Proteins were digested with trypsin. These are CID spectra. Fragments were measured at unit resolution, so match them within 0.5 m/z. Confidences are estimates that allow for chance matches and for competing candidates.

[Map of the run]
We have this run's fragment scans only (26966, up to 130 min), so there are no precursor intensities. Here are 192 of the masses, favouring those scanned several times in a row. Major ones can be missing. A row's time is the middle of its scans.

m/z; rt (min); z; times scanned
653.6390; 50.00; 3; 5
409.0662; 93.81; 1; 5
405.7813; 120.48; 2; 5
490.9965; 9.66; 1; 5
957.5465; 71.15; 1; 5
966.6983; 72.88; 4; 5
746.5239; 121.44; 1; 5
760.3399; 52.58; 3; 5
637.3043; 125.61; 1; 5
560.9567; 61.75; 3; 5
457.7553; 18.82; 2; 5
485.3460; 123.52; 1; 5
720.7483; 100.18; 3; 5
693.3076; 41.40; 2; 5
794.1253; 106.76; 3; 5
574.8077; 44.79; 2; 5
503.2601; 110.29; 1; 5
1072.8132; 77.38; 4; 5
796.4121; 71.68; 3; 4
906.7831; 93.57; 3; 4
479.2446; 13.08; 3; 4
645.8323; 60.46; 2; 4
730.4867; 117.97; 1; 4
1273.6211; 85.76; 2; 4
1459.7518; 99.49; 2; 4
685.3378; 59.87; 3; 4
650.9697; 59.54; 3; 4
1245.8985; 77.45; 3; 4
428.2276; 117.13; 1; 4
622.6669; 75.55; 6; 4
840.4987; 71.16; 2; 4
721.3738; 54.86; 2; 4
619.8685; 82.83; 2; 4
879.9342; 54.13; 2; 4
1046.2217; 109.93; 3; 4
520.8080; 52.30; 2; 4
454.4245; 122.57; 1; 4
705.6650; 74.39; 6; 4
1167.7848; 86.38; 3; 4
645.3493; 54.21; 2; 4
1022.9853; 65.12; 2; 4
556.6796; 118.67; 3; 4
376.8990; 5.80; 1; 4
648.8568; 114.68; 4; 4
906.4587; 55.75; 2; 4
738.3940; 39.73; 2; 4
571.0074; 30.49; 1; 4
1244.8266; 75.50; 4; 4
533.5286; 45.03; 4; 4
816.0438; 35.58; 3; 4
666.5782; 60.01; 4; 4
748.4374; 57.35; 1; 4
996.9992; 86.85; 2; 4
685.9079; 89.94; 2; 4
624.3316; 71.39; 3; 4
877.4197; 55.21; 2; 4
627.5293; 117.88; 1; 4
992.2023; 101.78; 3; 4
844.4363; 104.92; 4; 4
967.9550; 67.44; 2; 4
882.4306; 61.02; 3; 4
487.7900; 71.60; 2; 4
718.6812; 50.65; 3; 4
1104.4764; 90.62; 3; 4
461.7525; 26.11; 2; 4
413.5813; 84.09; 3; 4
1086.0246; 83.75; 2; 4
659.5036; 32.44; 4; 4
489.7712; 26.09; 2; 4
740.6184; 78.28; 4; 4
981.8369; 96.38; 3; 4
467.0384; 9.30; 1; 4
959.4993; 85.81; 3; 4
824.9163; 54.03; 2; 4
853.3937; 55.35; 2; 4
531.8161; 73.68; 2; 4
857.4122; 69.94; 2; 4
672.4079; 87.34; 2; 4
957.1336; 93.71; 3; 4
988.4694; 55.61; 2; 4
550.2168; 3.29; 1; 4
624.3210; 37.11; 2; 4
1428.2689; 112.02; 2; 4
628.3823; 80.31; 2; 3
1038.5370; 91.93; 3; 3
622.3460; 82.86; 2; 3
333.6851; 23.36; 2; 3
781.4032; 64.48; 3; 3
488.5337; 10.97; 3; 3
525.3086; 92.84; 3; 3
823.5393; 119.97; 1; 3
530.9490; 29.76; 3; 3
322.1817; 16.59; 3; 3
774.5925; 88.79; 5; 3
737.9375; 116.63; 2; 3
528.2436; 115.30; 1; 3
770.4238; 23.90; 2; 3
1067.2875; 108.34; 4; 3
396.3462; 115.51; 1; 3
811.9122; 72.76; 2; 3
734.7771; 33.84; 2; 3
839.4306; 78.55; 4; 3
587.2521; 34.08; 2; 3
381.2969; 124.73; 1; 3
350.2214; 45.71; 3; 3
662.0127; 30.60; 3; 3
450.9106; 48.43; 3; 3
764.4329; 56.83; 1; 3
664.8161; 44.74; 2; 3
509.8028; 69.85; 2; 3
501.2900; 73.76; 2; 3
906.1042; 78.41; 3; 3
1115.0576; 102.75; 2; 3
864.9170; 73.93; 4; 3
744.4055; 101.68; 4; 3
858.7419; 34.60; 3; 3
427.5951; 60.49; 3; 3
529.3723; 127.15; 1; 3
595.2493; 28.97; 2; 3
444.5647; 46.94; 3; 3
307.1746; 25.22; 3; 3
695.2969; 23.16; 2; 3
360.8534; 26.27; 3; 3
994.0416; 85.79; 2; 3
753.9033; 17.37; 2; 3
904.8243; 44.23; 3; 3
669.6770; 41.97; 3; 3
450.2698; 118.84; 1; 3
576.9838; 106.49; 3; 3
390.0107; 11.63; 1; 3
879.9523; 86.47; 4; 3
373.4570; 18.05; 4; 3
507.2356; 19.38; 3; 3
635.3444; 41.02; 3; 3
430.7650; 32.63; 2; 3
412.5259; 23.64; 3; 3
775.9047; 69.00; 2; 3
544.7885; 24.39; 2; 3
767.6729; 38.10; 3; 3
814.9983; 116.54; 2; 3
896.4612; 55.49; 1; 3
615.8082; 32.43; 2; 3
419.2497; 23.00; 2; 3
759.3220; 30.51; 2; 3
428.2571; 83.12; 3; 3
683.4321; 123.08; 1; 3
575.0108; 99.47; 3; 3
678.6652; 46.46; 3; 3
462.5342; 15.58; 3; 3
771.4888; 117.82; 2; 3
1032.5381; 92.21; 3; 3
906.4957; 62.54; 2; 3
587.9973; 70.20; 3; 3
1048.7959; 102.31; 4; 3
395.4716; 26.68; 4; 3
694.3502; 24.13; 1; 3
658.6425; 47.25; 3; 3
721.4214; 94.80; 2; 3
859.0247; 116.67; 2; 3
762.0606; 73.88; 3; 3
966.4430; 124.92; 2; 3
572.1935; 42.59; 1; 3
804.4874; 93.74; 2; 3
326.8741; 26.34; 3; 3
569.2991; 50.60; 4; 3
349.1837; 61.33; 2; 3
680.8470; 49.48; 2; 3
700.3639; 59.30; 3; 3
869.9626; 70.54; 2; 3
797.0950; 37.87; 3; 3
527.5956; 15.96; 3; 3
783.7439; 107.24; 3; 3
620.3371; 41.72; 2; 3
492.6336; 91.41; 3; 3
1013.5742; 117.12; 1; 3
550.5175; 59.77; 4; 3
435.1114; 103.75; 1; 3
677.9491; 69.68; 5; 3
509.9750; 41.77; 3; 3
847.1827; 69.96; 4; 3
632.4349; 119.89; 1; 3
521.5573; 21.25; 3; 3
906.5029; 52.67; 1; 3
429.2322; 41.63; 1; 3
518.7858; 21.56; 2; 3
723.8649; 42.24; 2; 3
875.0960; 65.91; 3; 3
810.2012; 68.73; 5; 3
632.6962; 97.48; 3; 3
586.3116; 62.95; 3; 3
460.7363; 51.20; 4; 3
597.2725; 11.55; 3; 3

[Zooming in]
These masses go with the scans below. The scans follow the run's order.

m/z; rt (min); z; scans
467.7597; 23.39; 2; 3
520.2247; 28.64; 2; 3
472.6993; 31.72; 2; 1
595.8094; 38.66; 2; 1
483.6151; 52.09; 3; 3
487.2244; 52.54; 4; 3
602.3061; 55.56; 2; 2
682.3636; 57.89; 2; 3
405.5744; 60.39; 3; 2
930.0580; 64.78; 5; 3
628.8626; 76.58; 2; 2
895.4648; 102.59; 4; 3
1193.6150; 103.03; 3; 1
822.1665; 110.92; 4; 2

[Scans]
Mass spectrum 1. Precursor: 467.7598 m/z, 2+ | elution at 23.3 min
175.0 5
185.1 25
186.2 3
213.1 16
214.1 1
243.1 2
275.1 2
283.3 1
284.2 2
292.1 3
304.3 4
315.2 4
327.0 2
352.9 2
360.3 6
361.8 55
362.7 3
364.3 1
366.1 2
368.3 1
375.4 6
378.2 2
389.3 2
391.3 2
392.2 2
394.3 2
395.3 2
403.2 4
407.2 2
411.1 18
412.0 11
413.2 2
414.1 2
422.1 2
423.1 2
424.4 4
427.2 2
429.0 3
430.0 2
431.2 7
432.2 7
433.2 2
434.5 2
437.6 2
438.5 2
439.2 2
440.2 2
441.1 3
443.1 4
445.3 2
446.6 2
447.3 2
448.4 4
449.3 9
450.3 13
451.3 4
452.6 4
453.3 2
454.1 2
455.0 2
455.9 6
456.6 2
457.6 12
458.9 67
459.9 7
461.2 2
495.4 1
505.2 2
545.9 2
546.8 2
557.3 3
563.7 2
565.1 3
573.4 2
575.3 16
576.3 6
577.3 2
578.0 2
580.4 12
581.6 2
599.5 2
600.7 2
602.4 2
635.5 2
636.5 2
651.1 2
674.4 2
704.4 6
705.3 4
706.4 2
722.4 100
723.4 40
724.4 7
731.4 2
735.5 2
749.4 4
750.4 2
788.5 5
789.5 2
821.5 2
First choice: LVFYQHK
ID confidence: 0.99
Fragment matches:
mz,ion
722.4,y5
458.9,prec-18^2
361.8,y5^2
723.4,y5 isotope
185.1,a2
411.1,y6^2
213.1,b2
575.3,y4
576.3,y4 isotope
360.3,b3
788.5,b6
789.5,b6 isotope
284.2,y2
394.3,y3-18

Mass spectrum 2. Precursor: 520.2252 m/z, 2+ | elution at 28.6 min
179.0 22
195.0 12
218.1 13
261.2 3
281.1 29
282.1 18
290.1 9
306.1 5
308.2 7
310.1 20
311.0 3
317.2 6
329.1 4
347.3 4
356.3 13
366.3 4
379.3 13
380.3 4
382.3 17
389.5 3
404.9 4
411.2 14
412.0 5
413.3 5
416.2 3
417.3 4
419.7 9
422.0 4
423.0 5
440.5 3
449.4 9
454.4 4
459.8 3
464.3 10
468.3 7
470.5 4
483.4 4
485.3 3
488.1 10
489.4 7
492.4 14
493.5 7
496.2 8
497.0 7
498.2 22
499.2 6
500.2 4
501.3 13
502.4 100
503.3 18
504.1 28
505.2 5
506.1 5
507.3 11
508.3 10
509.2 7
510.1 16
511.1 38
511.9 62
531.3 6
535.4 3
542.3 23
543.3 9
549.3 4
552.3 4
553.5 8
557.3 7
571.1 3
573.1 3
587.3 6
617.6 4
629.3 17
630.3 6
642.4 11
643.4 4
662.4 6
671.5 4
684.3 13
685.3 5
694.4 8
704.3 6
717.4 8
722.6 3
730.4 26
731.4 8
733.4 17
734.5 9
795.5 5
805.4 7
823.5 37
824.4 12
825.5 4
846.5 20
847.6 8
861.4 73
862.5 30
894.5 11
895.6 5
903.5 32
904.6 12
First choice: RAQWSTMC[Carbamidomethyl]
ID confidence: 0.95
Fragment matches:
mz,ion
861.4,b7
511.1,prec-18^2
862.5,b7 isotope
730.4,b6
542.3,b4
179.0,y1
498.2,y4
310.1,y2
629.3,b5
411.2,y3
356.3,b3
684.3,y5
543.3,b4 isotope
731.4,b6 isotope
630.3,b5 isotope
499.2,y4 isotope
685.3,y5 isotope
412.0,y3 isotope

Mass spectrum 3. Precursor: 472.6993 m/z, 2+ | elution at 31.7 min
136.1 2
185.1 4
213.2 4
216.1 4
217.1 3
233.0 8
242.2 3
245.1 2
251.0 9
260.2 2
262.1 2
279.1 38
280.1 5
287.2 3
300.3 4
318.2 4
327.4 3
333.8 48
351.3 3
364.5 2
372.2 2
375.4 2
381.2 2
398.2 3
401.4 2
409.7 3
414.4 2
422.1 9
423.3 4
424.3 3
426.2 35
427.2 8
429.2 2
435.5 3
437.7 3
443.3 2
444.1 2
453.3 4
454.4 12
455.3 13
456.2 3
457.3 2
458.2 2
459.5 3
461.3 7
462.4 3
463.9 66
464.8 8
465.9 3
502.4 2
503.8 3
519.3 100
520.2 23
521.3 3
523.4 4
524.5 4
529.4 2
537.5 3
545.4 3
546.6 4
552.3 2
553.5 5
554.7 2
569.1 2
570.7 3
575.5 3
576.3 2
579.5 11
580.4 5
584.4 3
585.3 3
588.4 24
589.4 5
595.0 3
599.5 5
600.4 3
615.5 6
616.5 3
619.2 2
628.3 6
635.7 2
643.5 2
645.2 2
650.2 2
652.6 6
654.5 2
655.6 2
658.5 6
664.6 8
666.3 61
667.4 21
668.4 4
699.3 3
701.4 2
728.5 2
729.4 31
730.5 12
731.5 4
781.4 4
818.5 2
First choice: YDFPSC[Carbamidomethyl]R
ID confidence: 0.85
Fragment matches:
mz,ion
519.3,y4
463.9,prec-18^2
666.3,y5
333.8,y5^2
279.1,b2
426.2,b3
520.2,y4 isotope
667.4,y5 isotope
422.1,y3
251.0,a2
427.2,b3 isotope
398.2,a3

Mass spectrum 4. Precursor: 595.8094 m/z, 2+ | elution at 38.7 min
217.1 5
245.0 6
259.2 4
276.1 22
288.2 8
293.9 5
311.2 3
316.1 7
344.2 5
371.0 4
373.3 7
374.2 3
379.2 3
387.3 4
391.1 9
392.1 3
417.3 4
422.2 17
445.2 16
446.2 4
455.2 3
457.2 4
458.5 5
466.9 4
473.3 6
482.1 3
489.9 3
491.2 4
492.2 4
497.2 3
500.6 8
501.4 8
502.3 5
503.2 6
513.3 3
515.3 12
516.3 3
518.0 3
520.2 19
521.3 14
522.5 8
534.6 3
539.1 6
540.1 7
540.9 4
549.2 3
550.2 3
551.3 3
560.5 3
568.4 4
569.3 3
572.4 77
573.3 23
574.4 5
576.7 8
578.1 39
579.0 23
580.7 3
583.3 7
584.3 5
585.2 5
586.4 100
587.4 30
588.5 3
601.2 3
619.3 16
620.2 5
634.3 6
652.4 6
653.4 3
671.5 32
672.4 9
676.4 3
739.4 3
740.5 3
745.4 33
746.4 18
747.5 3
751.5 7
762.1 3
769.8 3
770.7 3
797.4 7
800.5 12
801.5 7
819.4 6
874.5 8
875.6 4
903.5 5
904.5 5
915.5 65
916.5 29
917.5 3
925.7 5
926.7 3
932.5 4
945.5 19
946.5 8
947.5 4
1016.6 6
First choice: FQDEVGGK[Acetyl]LR
ID confidence: 0.99
Fragment matches:
mz,ion
586.4,prec-18^2
572.4,y5
915.5,y8
671.5,y6
916.5,y8 isotope
573.3,y5 isotope
276.1,b2
520.2,b4
619.3,b5
515.3,y4
800.5,y7
391.1,b3
672.4,y6 isotope
288.2,y2
801.5,y7 isotope
503.2,b4-17
903.5,b8
620.2,b5 isotope
259.2,b2-17
601.2,b5-18
392.1,b3 isotope
516.3,y4 isotope

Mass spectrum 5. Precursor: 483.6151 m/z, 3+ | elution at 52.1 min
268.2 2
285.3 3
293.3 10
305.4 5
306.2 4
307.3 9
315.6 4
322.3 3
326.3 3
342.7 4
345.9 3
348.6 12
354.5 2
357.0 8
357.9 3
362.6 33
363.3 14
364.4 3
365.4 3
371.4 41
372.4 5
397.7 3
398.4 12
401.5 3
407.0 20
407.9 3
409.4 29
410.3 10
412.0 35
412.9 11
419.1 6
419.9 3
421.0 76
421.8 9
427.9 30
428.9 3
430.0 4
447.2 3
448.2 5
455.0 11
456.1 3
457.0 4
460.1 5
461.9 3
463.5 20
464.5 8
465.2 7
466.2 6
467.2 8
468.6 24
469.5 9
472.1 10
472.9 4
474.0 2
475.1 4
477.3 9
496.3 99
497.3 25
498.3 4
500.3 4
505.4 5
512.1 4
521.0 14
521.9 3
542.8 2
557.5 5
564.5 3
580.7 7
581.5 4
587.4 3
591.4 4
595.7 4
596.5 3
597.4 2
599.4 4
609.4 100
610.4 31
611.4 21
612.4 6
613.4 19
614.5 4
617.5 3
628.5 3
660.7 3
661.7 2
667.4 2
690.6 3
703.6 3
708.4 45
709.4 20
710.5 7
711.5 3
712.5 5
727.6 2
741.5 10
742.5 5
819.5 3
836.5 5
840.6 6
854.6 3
First choice: KRSGAIQVLSSFR
ID confidence: 0.99
Fragment matches:
mz,ion
609.4,y5
496.3,y4
421.0,b8^2
708.4,y6
371.4,b7^2
412.0,b8-18^2
610.4,y5 isotope
409.4,y3
497.3,y4 isotope
468.6,b9-18^2
709.4,y6 isotope
613.4,b6
521.0,b10^2
410.3,y3 isotope
741.5,b7
307.3,b6^2
477.3,b9^2
840.6,b8
742.5,b7 isotope
836.5,y7
614.5,b6 isotope
500.3,b5
322.3,y2
285.3,b2

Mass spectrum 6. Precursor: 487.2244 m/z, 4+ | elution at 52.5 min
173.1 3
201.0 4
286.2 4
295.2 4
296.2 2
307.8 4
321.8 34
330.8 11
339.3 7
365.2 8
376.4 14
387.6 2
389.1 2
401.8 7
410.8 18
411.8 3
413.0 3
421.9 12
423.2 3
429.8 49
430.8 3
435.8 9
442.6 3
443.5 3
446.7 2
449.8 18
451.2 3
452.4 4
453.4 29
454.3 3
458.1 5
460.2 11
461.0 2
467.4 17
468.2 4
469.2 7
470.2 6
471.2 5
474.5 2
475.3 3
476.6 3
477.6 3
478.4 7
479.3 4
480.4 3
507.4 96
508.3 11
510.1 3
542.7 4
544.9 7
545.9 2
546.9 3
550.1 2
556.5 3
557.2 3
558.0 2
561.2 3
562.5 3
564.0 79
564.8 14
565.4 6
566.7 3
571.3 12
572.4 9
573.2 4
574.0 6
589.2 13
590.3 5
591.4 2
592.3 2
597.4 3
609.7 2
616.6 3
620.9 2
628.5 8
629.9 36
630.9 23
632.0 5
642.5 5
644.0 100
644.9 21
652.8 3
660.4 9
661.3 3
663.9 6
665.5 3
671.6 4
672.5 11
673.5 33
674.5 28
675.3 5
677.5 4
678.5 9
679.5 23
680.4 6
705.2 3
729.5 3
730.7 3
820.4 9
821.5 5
First choice: PFSGVTAC[Carbamidomethyl]LDFC[Carbamidomethyl]AHAHR
ID confidence: 0.99
Fragment matches:
mz,ion
644.0,y10^2
507.4,y8^2
564.0,y9^2
429.8,y10^3
453.4,y11^3
679.5,y11^2
449.8,y7^2
410.8,b8^2
467.4,b9^2
376.4,y6^2 or y9^3
589.2,b6
571.3,b6-18
330.8,b7^2
460.2,a5
820.4,b8
660.4,b7
678.5,b12^2
821.5,b8 isotope
590.3,b6 isotope
661.3,b7 isotope
389.1,b4

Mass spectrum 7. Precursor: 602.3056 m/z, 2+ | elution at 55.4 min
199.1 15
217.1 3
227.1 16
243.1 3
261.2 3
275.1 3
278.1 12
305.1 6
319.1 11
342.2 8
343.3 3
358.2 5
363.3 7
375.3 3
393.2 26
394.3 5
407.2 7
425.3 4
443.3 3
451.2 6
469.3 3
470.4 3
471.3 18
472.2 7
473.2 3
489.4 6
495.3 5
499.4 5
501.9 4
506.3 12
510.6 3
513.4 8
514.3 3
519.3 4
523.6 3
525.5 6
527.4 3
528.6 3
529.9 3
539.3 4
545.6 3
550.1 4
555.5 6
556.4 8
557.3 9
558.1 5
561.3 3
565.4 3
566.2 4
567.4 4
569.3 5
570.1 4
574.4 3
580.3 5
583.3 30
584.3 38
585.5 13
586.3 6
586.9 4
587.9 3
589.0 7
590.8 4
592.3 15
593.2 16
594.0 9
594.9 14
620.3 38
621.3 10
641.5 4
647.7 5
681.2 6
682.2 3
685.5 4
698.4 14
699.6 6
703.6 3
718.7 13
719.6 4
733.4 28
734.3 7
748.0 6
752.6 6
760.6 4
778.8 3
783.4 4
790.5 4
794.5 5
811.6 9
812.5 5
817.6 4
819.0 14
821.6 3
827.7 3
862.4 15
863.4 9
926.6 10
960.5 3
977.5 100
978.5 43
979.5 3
First choice: LIDELNIDCR
ID confidence: 0.99
Fragment matches:
mz,ion
977.5,y8
978.5,y8 isotope
584.3,b5
620.3,y5
733.4,y6
393.2,y3
471.3,b4
593.2,prec-18^2
227.1,b2
862.4,y7
199.1,a2
698.4,b6
585.5,b5 isotope
506.3,y4
278.1,y2
926.6,b8
621.3,y5 isotope
811.6,b7
863.4,y7 isotope
556.4,a5
342.2,b3
734.3,y6 isotope
472.2,b4 isotope
699.6,b6 isotope
812.5,b7 isotope
794.5,b7-17
394.3,y3 isotope
443.3,a4

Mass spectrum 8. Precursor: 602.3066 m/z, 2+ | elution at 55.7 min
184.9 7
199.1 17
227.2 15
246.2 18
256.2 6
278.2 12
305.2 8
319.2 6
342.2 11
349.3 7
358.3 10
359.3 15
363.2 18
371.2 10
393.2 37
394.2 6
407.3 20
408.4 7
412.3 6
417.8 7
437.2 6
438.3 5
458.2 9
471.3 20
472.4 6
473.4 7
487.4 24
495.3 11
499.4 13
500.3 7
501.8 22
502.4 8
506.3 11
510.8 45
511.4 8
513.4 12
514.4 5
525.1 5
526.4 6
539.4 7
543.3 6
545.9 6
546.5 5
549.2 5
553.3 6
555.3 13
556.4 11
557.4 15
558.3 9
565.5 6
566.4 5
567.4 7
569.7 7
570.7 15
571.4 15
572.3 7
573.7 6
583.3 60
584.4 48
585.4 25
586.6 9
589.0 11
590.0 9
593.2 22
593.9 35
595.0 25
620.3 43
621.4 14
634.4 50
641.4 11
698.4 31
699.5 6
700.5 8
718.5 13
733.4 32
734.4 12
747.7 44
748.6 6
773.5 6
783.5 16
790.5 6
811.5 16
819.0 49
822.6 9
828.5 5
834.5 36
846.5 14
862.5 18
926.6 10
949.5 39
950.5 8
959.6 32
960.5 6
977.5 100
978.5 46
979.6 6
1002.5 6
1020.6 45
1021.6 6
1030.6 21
The same precursor as scan 7 and at about the same time. The peaks in common include scan 7's b8, y2, y3, y4, y5, y6, y7 and y8.
First choice: LIDELNIDCR
ID confidence: 0.99
Fragment matches:
mz,ion
977.5,y8
978.5,y8 isotope
620.3,y5
393.2,y3
733.4,y6
698.4,b6
471.3,b4
862.5,y7
811.5,b7
783.5,a7
227.2,b2
621.4,y5 isotope
278.2,y2
734.4,y6 isotope
342.2,b3
506.3,y4
926.6,b8
545.9,y9^2
472.4,b4 isotope
394.2,y3 isotope
699.5,b6 isotope

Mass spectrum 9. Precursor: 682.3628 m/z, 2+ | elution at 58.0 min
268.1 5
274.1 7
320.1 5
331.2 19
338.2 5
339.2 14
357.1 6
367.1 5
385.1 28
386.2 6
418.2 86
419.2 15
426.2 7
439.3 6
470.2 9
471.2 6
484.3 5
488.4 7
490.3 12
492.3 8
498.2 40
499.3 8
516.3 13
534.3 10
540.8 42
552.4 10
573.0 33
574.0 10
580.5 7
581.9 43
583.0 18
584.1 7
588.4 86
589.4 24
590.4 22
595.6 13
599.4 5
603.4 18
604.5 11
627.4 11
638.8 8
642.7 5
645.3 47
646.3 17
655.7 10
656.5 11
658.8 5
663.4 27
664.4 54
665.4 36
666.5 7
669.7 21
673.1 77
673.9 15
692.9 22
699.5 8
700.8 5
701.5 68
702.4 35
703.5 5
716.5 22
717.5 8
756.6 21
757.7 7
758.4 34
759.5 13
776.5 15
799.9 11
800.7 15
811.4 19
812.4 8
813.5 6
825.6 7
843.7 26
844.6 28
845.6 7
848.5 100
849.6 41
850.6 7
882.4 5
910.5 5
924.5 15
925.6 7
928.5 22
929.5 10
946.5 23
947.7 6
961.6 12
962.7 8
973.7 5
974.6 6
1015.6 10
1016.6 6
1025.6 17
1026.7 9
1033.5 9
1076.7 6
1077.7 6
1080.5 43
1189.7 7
First choice: EGTDLFLK[Acetyl]SGVR
ID confidence: 0.99
Fragment matches:
mz,ion
848.5,y7
588.4,y5
418.2,y4
673.1,prec-18^2
701.5,y6
645.3,b6-18
849.6,y7 isotope
498.2,b5-18
702.4,y6 isotope
758.4,b7-18
385.1,b4-18
663.4,b6
946.5,b8
928.5,b8-18
331.2,y3
646.3,b6-18 isotope
776.5,b7
419.2,y4 isotope
516.3,b5
759.5,b7-18 isotope
961.6,y8
1015.6,b9-18
1033.5,b9
499.3,b5-18 isotope
962.7,y8 isotope
1189.7,b11
488.4,a5
274.1,y2
1076.7,y9
947.7,b8 isotope

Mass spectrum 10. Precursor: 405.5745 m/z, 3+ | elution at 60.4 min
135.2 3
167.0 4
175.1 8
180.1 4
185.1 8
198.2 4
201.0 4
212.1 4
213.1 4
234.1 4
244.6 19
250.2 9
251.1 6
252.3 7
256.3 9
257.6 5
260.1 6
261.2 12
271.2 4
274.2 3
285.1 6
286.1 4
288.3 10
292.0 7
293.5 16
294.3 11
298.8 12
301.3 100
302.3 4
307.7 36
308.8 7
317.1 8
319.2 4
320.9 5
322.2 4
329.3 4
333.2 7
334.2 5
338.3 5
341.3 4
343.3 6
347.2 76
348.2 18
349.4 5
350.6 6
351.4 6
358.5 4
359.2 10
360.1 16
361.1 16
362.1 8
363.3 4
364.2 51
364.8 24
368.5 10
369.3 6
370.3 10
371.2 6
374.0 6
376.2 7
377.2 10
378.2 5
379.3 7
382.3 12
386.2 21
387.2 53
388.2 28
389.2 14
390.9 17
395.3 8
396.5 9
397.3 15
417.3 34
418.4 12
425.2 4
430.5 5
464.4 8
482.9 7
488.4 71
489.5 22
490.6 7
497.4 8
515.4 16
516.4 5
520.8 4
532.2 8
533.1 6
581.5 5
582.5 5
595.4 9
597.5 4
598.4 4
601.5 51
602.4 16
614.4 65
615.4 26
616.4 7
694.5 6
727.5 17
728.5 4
First choice: KGIDTVLAELR
ID confidence: 0.99
Fragment matches:
mz,ion
301.3,y5^2
488.4,y4
614.4,b6
364.2,b7^2
601.5,y5
307.7,b6^2
417.3,y3
615.4,b6 isotope
489.5,y4 isotope
390.9,b8-18^2
727.5,b7
515.4,b5 or y9^2
602.4,y5 isotope
397.3,b4-17
298.8,b6-18^2
418.4,y3 isotope
288.3,y2
175.1,y1
728.5,b7 isotope

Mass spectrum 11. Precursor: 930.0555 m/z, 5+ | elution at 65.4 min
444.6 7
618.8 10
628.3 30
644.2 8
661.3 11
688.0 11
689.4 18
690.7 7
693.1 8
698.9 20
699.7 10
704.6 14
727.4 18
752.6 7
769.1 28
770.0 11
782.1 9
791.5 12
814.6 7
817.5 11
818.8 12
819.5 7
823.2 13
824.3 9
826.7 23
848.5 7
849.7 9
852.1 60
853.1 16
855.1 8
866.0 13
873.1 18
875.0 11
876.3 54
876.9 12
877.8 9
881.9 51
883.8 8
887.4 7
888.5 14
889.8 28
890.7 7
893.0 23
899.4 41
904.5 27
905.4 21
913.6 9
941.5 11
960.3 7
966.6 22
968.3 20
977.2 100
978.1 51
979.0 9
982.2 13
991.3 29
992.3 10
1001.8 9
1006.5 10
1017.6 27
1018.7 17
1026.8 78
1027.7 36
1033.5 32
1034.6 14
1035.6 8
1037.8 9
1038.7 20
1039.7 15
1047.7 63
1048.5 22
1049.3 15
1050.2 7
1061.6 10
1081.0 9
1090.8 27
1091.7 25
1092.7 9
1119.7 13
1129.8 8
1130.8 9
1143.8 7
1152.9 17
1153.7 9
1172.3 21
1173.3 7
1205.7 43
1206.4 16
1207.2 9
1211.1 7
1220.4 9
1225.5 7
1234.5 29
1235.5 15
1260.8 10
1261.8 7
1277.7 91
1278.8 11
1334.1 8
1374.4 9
First choice: no reliable match

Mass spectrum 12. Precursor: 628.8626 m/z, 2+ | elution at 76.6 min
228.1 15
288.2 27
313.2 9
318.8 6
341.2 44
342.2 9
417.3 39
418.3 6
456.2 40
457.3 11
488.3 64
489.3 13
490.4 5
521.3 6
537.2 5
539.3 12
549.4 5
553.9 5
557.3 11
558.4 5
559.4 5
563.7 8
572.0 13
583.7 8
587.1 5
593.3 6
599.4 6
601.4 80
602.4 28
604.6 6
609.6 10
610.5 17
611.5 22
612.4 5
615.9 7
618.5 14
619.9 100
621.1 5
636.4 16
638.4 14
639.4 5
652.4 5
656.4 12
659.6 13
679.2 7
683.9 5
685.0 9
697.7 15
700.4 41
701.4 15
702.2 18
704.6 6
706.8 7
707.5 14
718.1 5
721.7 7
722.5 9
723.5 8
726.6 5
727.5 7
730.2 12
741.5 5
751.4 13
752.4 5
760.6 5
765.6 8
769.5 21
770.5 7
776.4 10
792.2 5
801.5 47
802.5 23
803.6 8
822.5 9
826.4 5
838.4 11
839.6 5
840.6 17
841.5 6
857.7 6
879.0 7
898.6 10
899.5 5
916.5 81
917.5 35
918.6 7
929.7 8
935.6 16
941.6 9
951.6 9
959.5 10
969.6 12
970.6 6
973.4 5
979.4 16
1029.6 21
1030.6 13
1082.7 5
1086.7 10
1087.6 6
Relative to scan 10, this peptide measures about 42.01 Da heavier. Shared peaks include that scan's y2, y3, y4 and y5. Moved by the same mass: scan 10's b6 to 656.4, b7 to 769.5.
First choice: K[Acetyl]GIDTVLAELR
ID confidence: 0.99
Fragment matches:
mz,ion
619.9,prec-18^2
916.5,y8
601.4,y5
488.3,y4
801.5,y7
341.2,b3
700.4,y6
456.2,b4
417.3,y3
917.5,y8 isotope
602.4,y5 isotope
288.2,y2
802.5,y7 isotope
1029.6,y9
769.5,b7
840.6,b8
228.1,b2
701.4,y6 isotope
638.4,b6-18
751.4,b7-18
1030.6,y9 isotope
489.3,y4 isotope
969.6,b9
539.3,b5-18
656.4,b6
557.3,b5
457.3,b4 isotope
1086.7,y10
313.2,a3
822.5,b8-18
951.6,b9-18
770.5,b7 isotope
841.5,b8 isotope
970.6,b9 isotope
418.3,y3 isotope
1087.6,y10 isotope
1082.7,b10
558.4,b5 isotope
741.5,a7

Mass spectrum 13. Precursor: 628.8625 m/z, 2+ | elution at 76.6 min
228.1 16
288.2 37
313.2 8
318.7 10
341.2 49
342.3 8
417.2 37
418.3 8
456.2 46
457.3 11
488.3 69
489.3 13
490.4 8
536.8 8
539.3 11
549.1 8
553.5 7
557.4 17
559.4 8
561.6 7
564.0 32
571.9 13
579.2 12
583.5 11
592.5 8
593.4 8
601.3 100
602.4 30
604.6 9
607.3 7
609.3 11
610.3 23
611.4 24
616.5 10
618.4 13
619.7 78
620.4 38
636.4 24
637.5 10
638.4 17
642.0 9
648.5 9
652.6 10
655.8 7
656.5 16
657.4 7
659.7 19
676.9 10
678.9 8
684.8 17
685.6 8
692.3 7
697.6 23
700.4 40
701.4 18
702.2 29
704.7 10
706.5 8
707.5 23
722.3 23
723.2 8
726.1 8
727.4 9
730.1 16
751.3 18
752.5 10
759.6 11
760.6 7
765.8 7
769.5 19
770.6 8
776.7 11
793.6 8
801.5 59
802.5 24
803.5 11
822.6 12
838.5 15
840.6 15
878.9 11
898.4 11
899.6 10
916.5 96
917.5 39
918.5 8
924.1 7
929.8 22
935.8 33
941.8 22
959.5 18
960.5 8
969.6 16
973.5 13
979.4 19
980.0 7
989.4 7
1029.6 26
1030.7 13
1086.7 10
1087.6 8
Same precursor as scan 12 and at about the same time. Shared peaks include scan 12's y3, y4, y5, y6, y7, y8, y9 and y10.
First choice: K[Acetyl]GIDTVLAELR
ID confidence: 0.99
Fragment matches:
mz,ion
601.3,y5
916.5,y8
619.7,prec-18^2
488.3,y4
801.5,y7
341.2,b3
456.2,b4
700.4,y6
917.5,y8 isotope
417.2,y3
288.2,y2
602.4,y5 isotope
1029.6,y9
802.5,y7 isotope
769.5,b7
701.4,y6 isotope
638.4,b6-18
557.4,b5
228.1,b2
969.6,b9
840.6,b8
489.3,y4 isotope
1030.7,y9 isotope
457.3,b4 isotope
1086.7,y10
418.3,y3 isotope
313.2,a3
770.6,b7 isotope
1087.6,y10 isotope

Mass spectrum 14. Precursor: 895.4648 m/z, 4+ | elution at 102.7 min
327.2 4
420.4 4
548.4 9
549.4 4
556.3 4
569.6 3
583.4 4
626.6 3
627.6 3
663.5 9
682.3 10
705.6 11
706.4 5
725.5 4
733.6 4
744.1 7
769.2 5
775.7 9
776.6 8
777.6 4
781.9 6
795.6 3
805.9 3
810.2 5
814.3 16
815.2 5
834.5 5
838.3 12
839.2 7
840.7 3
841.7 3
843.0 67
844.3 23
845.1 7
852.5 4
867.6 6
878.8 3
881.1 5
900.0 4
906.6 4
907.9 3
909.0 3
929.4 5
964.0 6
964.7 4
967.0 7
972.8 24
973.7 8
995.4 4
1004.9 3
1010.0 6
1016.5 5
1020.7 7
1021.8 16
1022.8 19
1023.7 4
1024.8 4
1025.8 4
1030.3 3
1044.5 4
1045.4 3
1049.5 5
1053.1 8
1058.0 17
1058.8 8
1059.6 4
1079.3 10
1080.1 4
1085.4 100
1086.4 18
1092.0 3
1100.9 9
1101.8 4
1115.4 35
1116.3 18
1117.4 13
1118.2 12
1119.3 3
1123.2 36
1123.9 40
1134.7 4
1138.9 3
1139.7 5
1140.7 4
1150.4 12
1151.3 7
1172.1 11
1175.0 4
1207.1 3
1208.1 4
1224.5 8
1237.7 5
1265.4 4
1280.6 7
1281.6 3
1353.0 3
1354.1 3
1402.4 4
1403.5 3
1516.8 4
First choice: LVNPEELKQDAIDAVEQHGIVFIDEIDKIC[Carbamidomethyl]K
ID confidence: 0.99
Fragment matches:
mz,ion
1123.2,y29^3
1115.4,y19^2
972.8,y16^2
844.3,y14^2
1058.0,y18^2
1021.8,y17^2
1150.4,b21^2
705.6,y18^3
1172.1,y20^2
682.3,b6
663.5,y5
1100.9,b20^2
775.7,y13^2 or y20-18^3
548.4,y4
1020.7,y8
1280.6,y10
1237.7,b11
906.6,b8-17
549.4,y4 isotope
327.2,b3
420.4,y3
1402.4,b25^2
1281.6,y10 isotope
795.6,b7

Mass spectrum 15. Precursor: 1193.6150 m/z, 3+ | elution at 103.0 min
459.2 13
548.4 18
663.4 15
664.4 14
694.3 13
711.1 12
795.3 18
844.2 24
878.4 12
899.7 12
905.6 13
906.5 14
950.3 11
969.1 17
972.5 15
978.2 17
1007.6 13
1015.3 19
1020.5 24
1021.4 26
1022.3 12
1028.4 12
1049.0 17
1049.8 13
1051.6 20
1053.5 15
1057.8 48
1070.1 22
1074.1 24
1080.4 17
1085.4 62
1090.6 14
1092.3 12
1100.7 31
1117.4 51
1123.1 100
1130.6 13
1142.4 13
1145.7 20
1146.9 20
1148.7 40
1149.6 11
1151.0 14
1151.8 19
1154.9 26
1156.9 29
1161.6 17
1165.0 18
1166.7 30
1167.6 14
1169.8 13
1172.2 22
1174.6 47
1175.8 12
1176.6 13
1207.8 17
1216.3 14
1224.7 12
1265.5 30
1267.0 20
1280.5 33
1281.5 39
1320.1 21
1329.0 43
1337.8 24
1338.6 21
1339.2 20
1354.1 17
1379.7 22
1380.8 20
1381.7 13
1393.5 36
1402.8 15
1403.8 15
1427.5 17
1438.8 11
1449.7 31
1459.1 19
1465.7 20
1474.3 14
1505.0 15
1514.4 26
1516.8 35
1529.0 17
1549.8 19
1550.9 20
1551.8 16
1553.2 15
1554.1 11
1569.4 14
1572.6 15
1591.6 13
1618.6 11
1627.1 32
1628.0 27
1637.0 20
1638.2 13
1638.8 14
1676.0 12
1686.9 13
The same neutral mass as scan 14, in a different charge state and at about the same time. Recurring here: that scan's b7, b20^2, y4, y5, y8, y16^2, y18^2 and y29^3.
First choice: LVNPEELKQDAIDAVEQHGIVFIDEIDKIC[Carbamidomethyl]K
ID confidence: 0.99
Fragment matches:
mz,ion
1123.1,y29^3
1057.8,y18^2
1329.0,y23^2
1148.7,b10-18
1280.5,y10 or b23^2
1627.1,y28^2
1449.7,y25^2
1100.7,b20^2
1166.7,b10
1337.8,b24^2
1020.5,y8
1379.7,y11
1637.0,b29^2
1051.6,b9
1380.8,y11 isotope
1550.9,y13 isotope
1465.7,b13
1549.8,y13
548.4,y4
795.3,b7
663.4,y5
972.5,y16^2
1167.6,b10 isotope
906.5,b8-17
905.6,y7 or b8-18
1686.9,y14
1149.6,b10-18 isotope

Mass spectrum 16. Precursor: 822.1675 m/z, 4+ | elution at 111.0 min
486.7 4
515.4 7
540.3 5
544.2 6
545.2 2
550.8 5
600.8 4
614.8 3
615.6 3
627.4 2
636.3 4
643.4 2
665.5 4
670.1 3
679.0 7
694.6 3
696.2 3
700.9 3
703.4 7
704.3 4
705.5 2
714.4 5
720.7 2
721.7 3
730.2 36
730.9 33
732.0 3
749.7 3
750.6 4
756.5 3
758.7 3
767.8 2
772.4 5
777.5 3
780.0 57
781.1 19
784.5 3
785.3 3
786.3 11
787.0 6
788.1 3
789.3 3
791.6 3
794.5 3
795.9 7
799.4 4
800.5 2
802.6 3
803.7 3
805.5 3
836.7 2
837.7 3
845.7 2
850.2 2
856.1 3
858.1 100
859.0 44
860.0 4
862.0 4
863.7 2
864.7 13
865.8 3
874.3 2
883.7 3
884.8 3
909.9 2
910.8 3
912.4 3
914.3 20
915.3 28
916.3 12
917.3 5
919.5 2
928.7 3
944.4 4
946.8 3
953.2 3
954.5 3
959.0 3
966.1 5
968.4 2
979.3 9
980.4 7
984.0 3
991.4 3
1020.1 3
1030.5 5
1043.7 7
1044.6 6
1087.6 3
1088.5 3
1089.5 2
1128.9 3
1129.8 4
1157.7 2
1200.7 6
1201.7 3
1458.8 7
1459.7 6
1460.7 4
First choice: IAQVQYLVDGLEEIGVVCQQAGGHAAFVDAGK
ID confidence: 0.99
Fragment matches:
mz,ion
858.1,y18^2
780.0,y16^2
730.2,b13^2 or y15^2
915.3,y9
914.3,b17^2 or y19^2
864.7,b16^2
916.3,y9 isotope
786.3,b14^2
979.3,y20^2
1458.8,b13
703.4,b6
1200.7,b11
1030.5,b9
540.3,b5
799.4,b7-17
704.3,b6 isotope
636.3,y6
1087.6,b10
1201.7,b11 isotope
954.5,y10-18
800.5,b7-17 isotope

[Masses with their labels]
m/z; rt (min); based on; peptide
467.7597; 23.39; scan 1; LVFYQHK
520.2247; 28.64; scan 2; RAQWSTMC[Carbamidomethyl]
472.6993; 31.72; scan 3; YDFPSC[Carbamidomethyl]R
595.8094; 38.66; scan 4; FQDEVGGK[Acetyl]LR
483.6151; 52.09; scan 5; KRSGAIQVLSSFR
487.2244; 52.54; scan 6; PFSGVTAC[Carbamidomethyl]LDFC[Carbamidomethyl]AHAHR
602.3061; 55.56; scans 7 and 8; LIDELNIDCR
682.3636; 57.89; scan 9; EGTDLFLK[Acetyl]SGVR
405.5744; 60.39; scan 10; KGIDTVLAELR
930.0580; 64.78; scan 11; unknown
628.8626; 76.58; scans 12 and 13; K[Acetyl]GIDTVLAELR
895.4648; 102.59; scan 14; LVNPEELKQDAIDAVEQHGIVFIDEIDKIC[Carbamidomethyl]K
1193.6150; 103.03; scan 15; LVNPEELKQDAIDAVEQHGIVFIDEIDKIC[Carbamidomethyl]K
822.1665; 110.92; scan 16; IAQVQYLVDGLEEIGVVCQQAGGHAAFVDAGK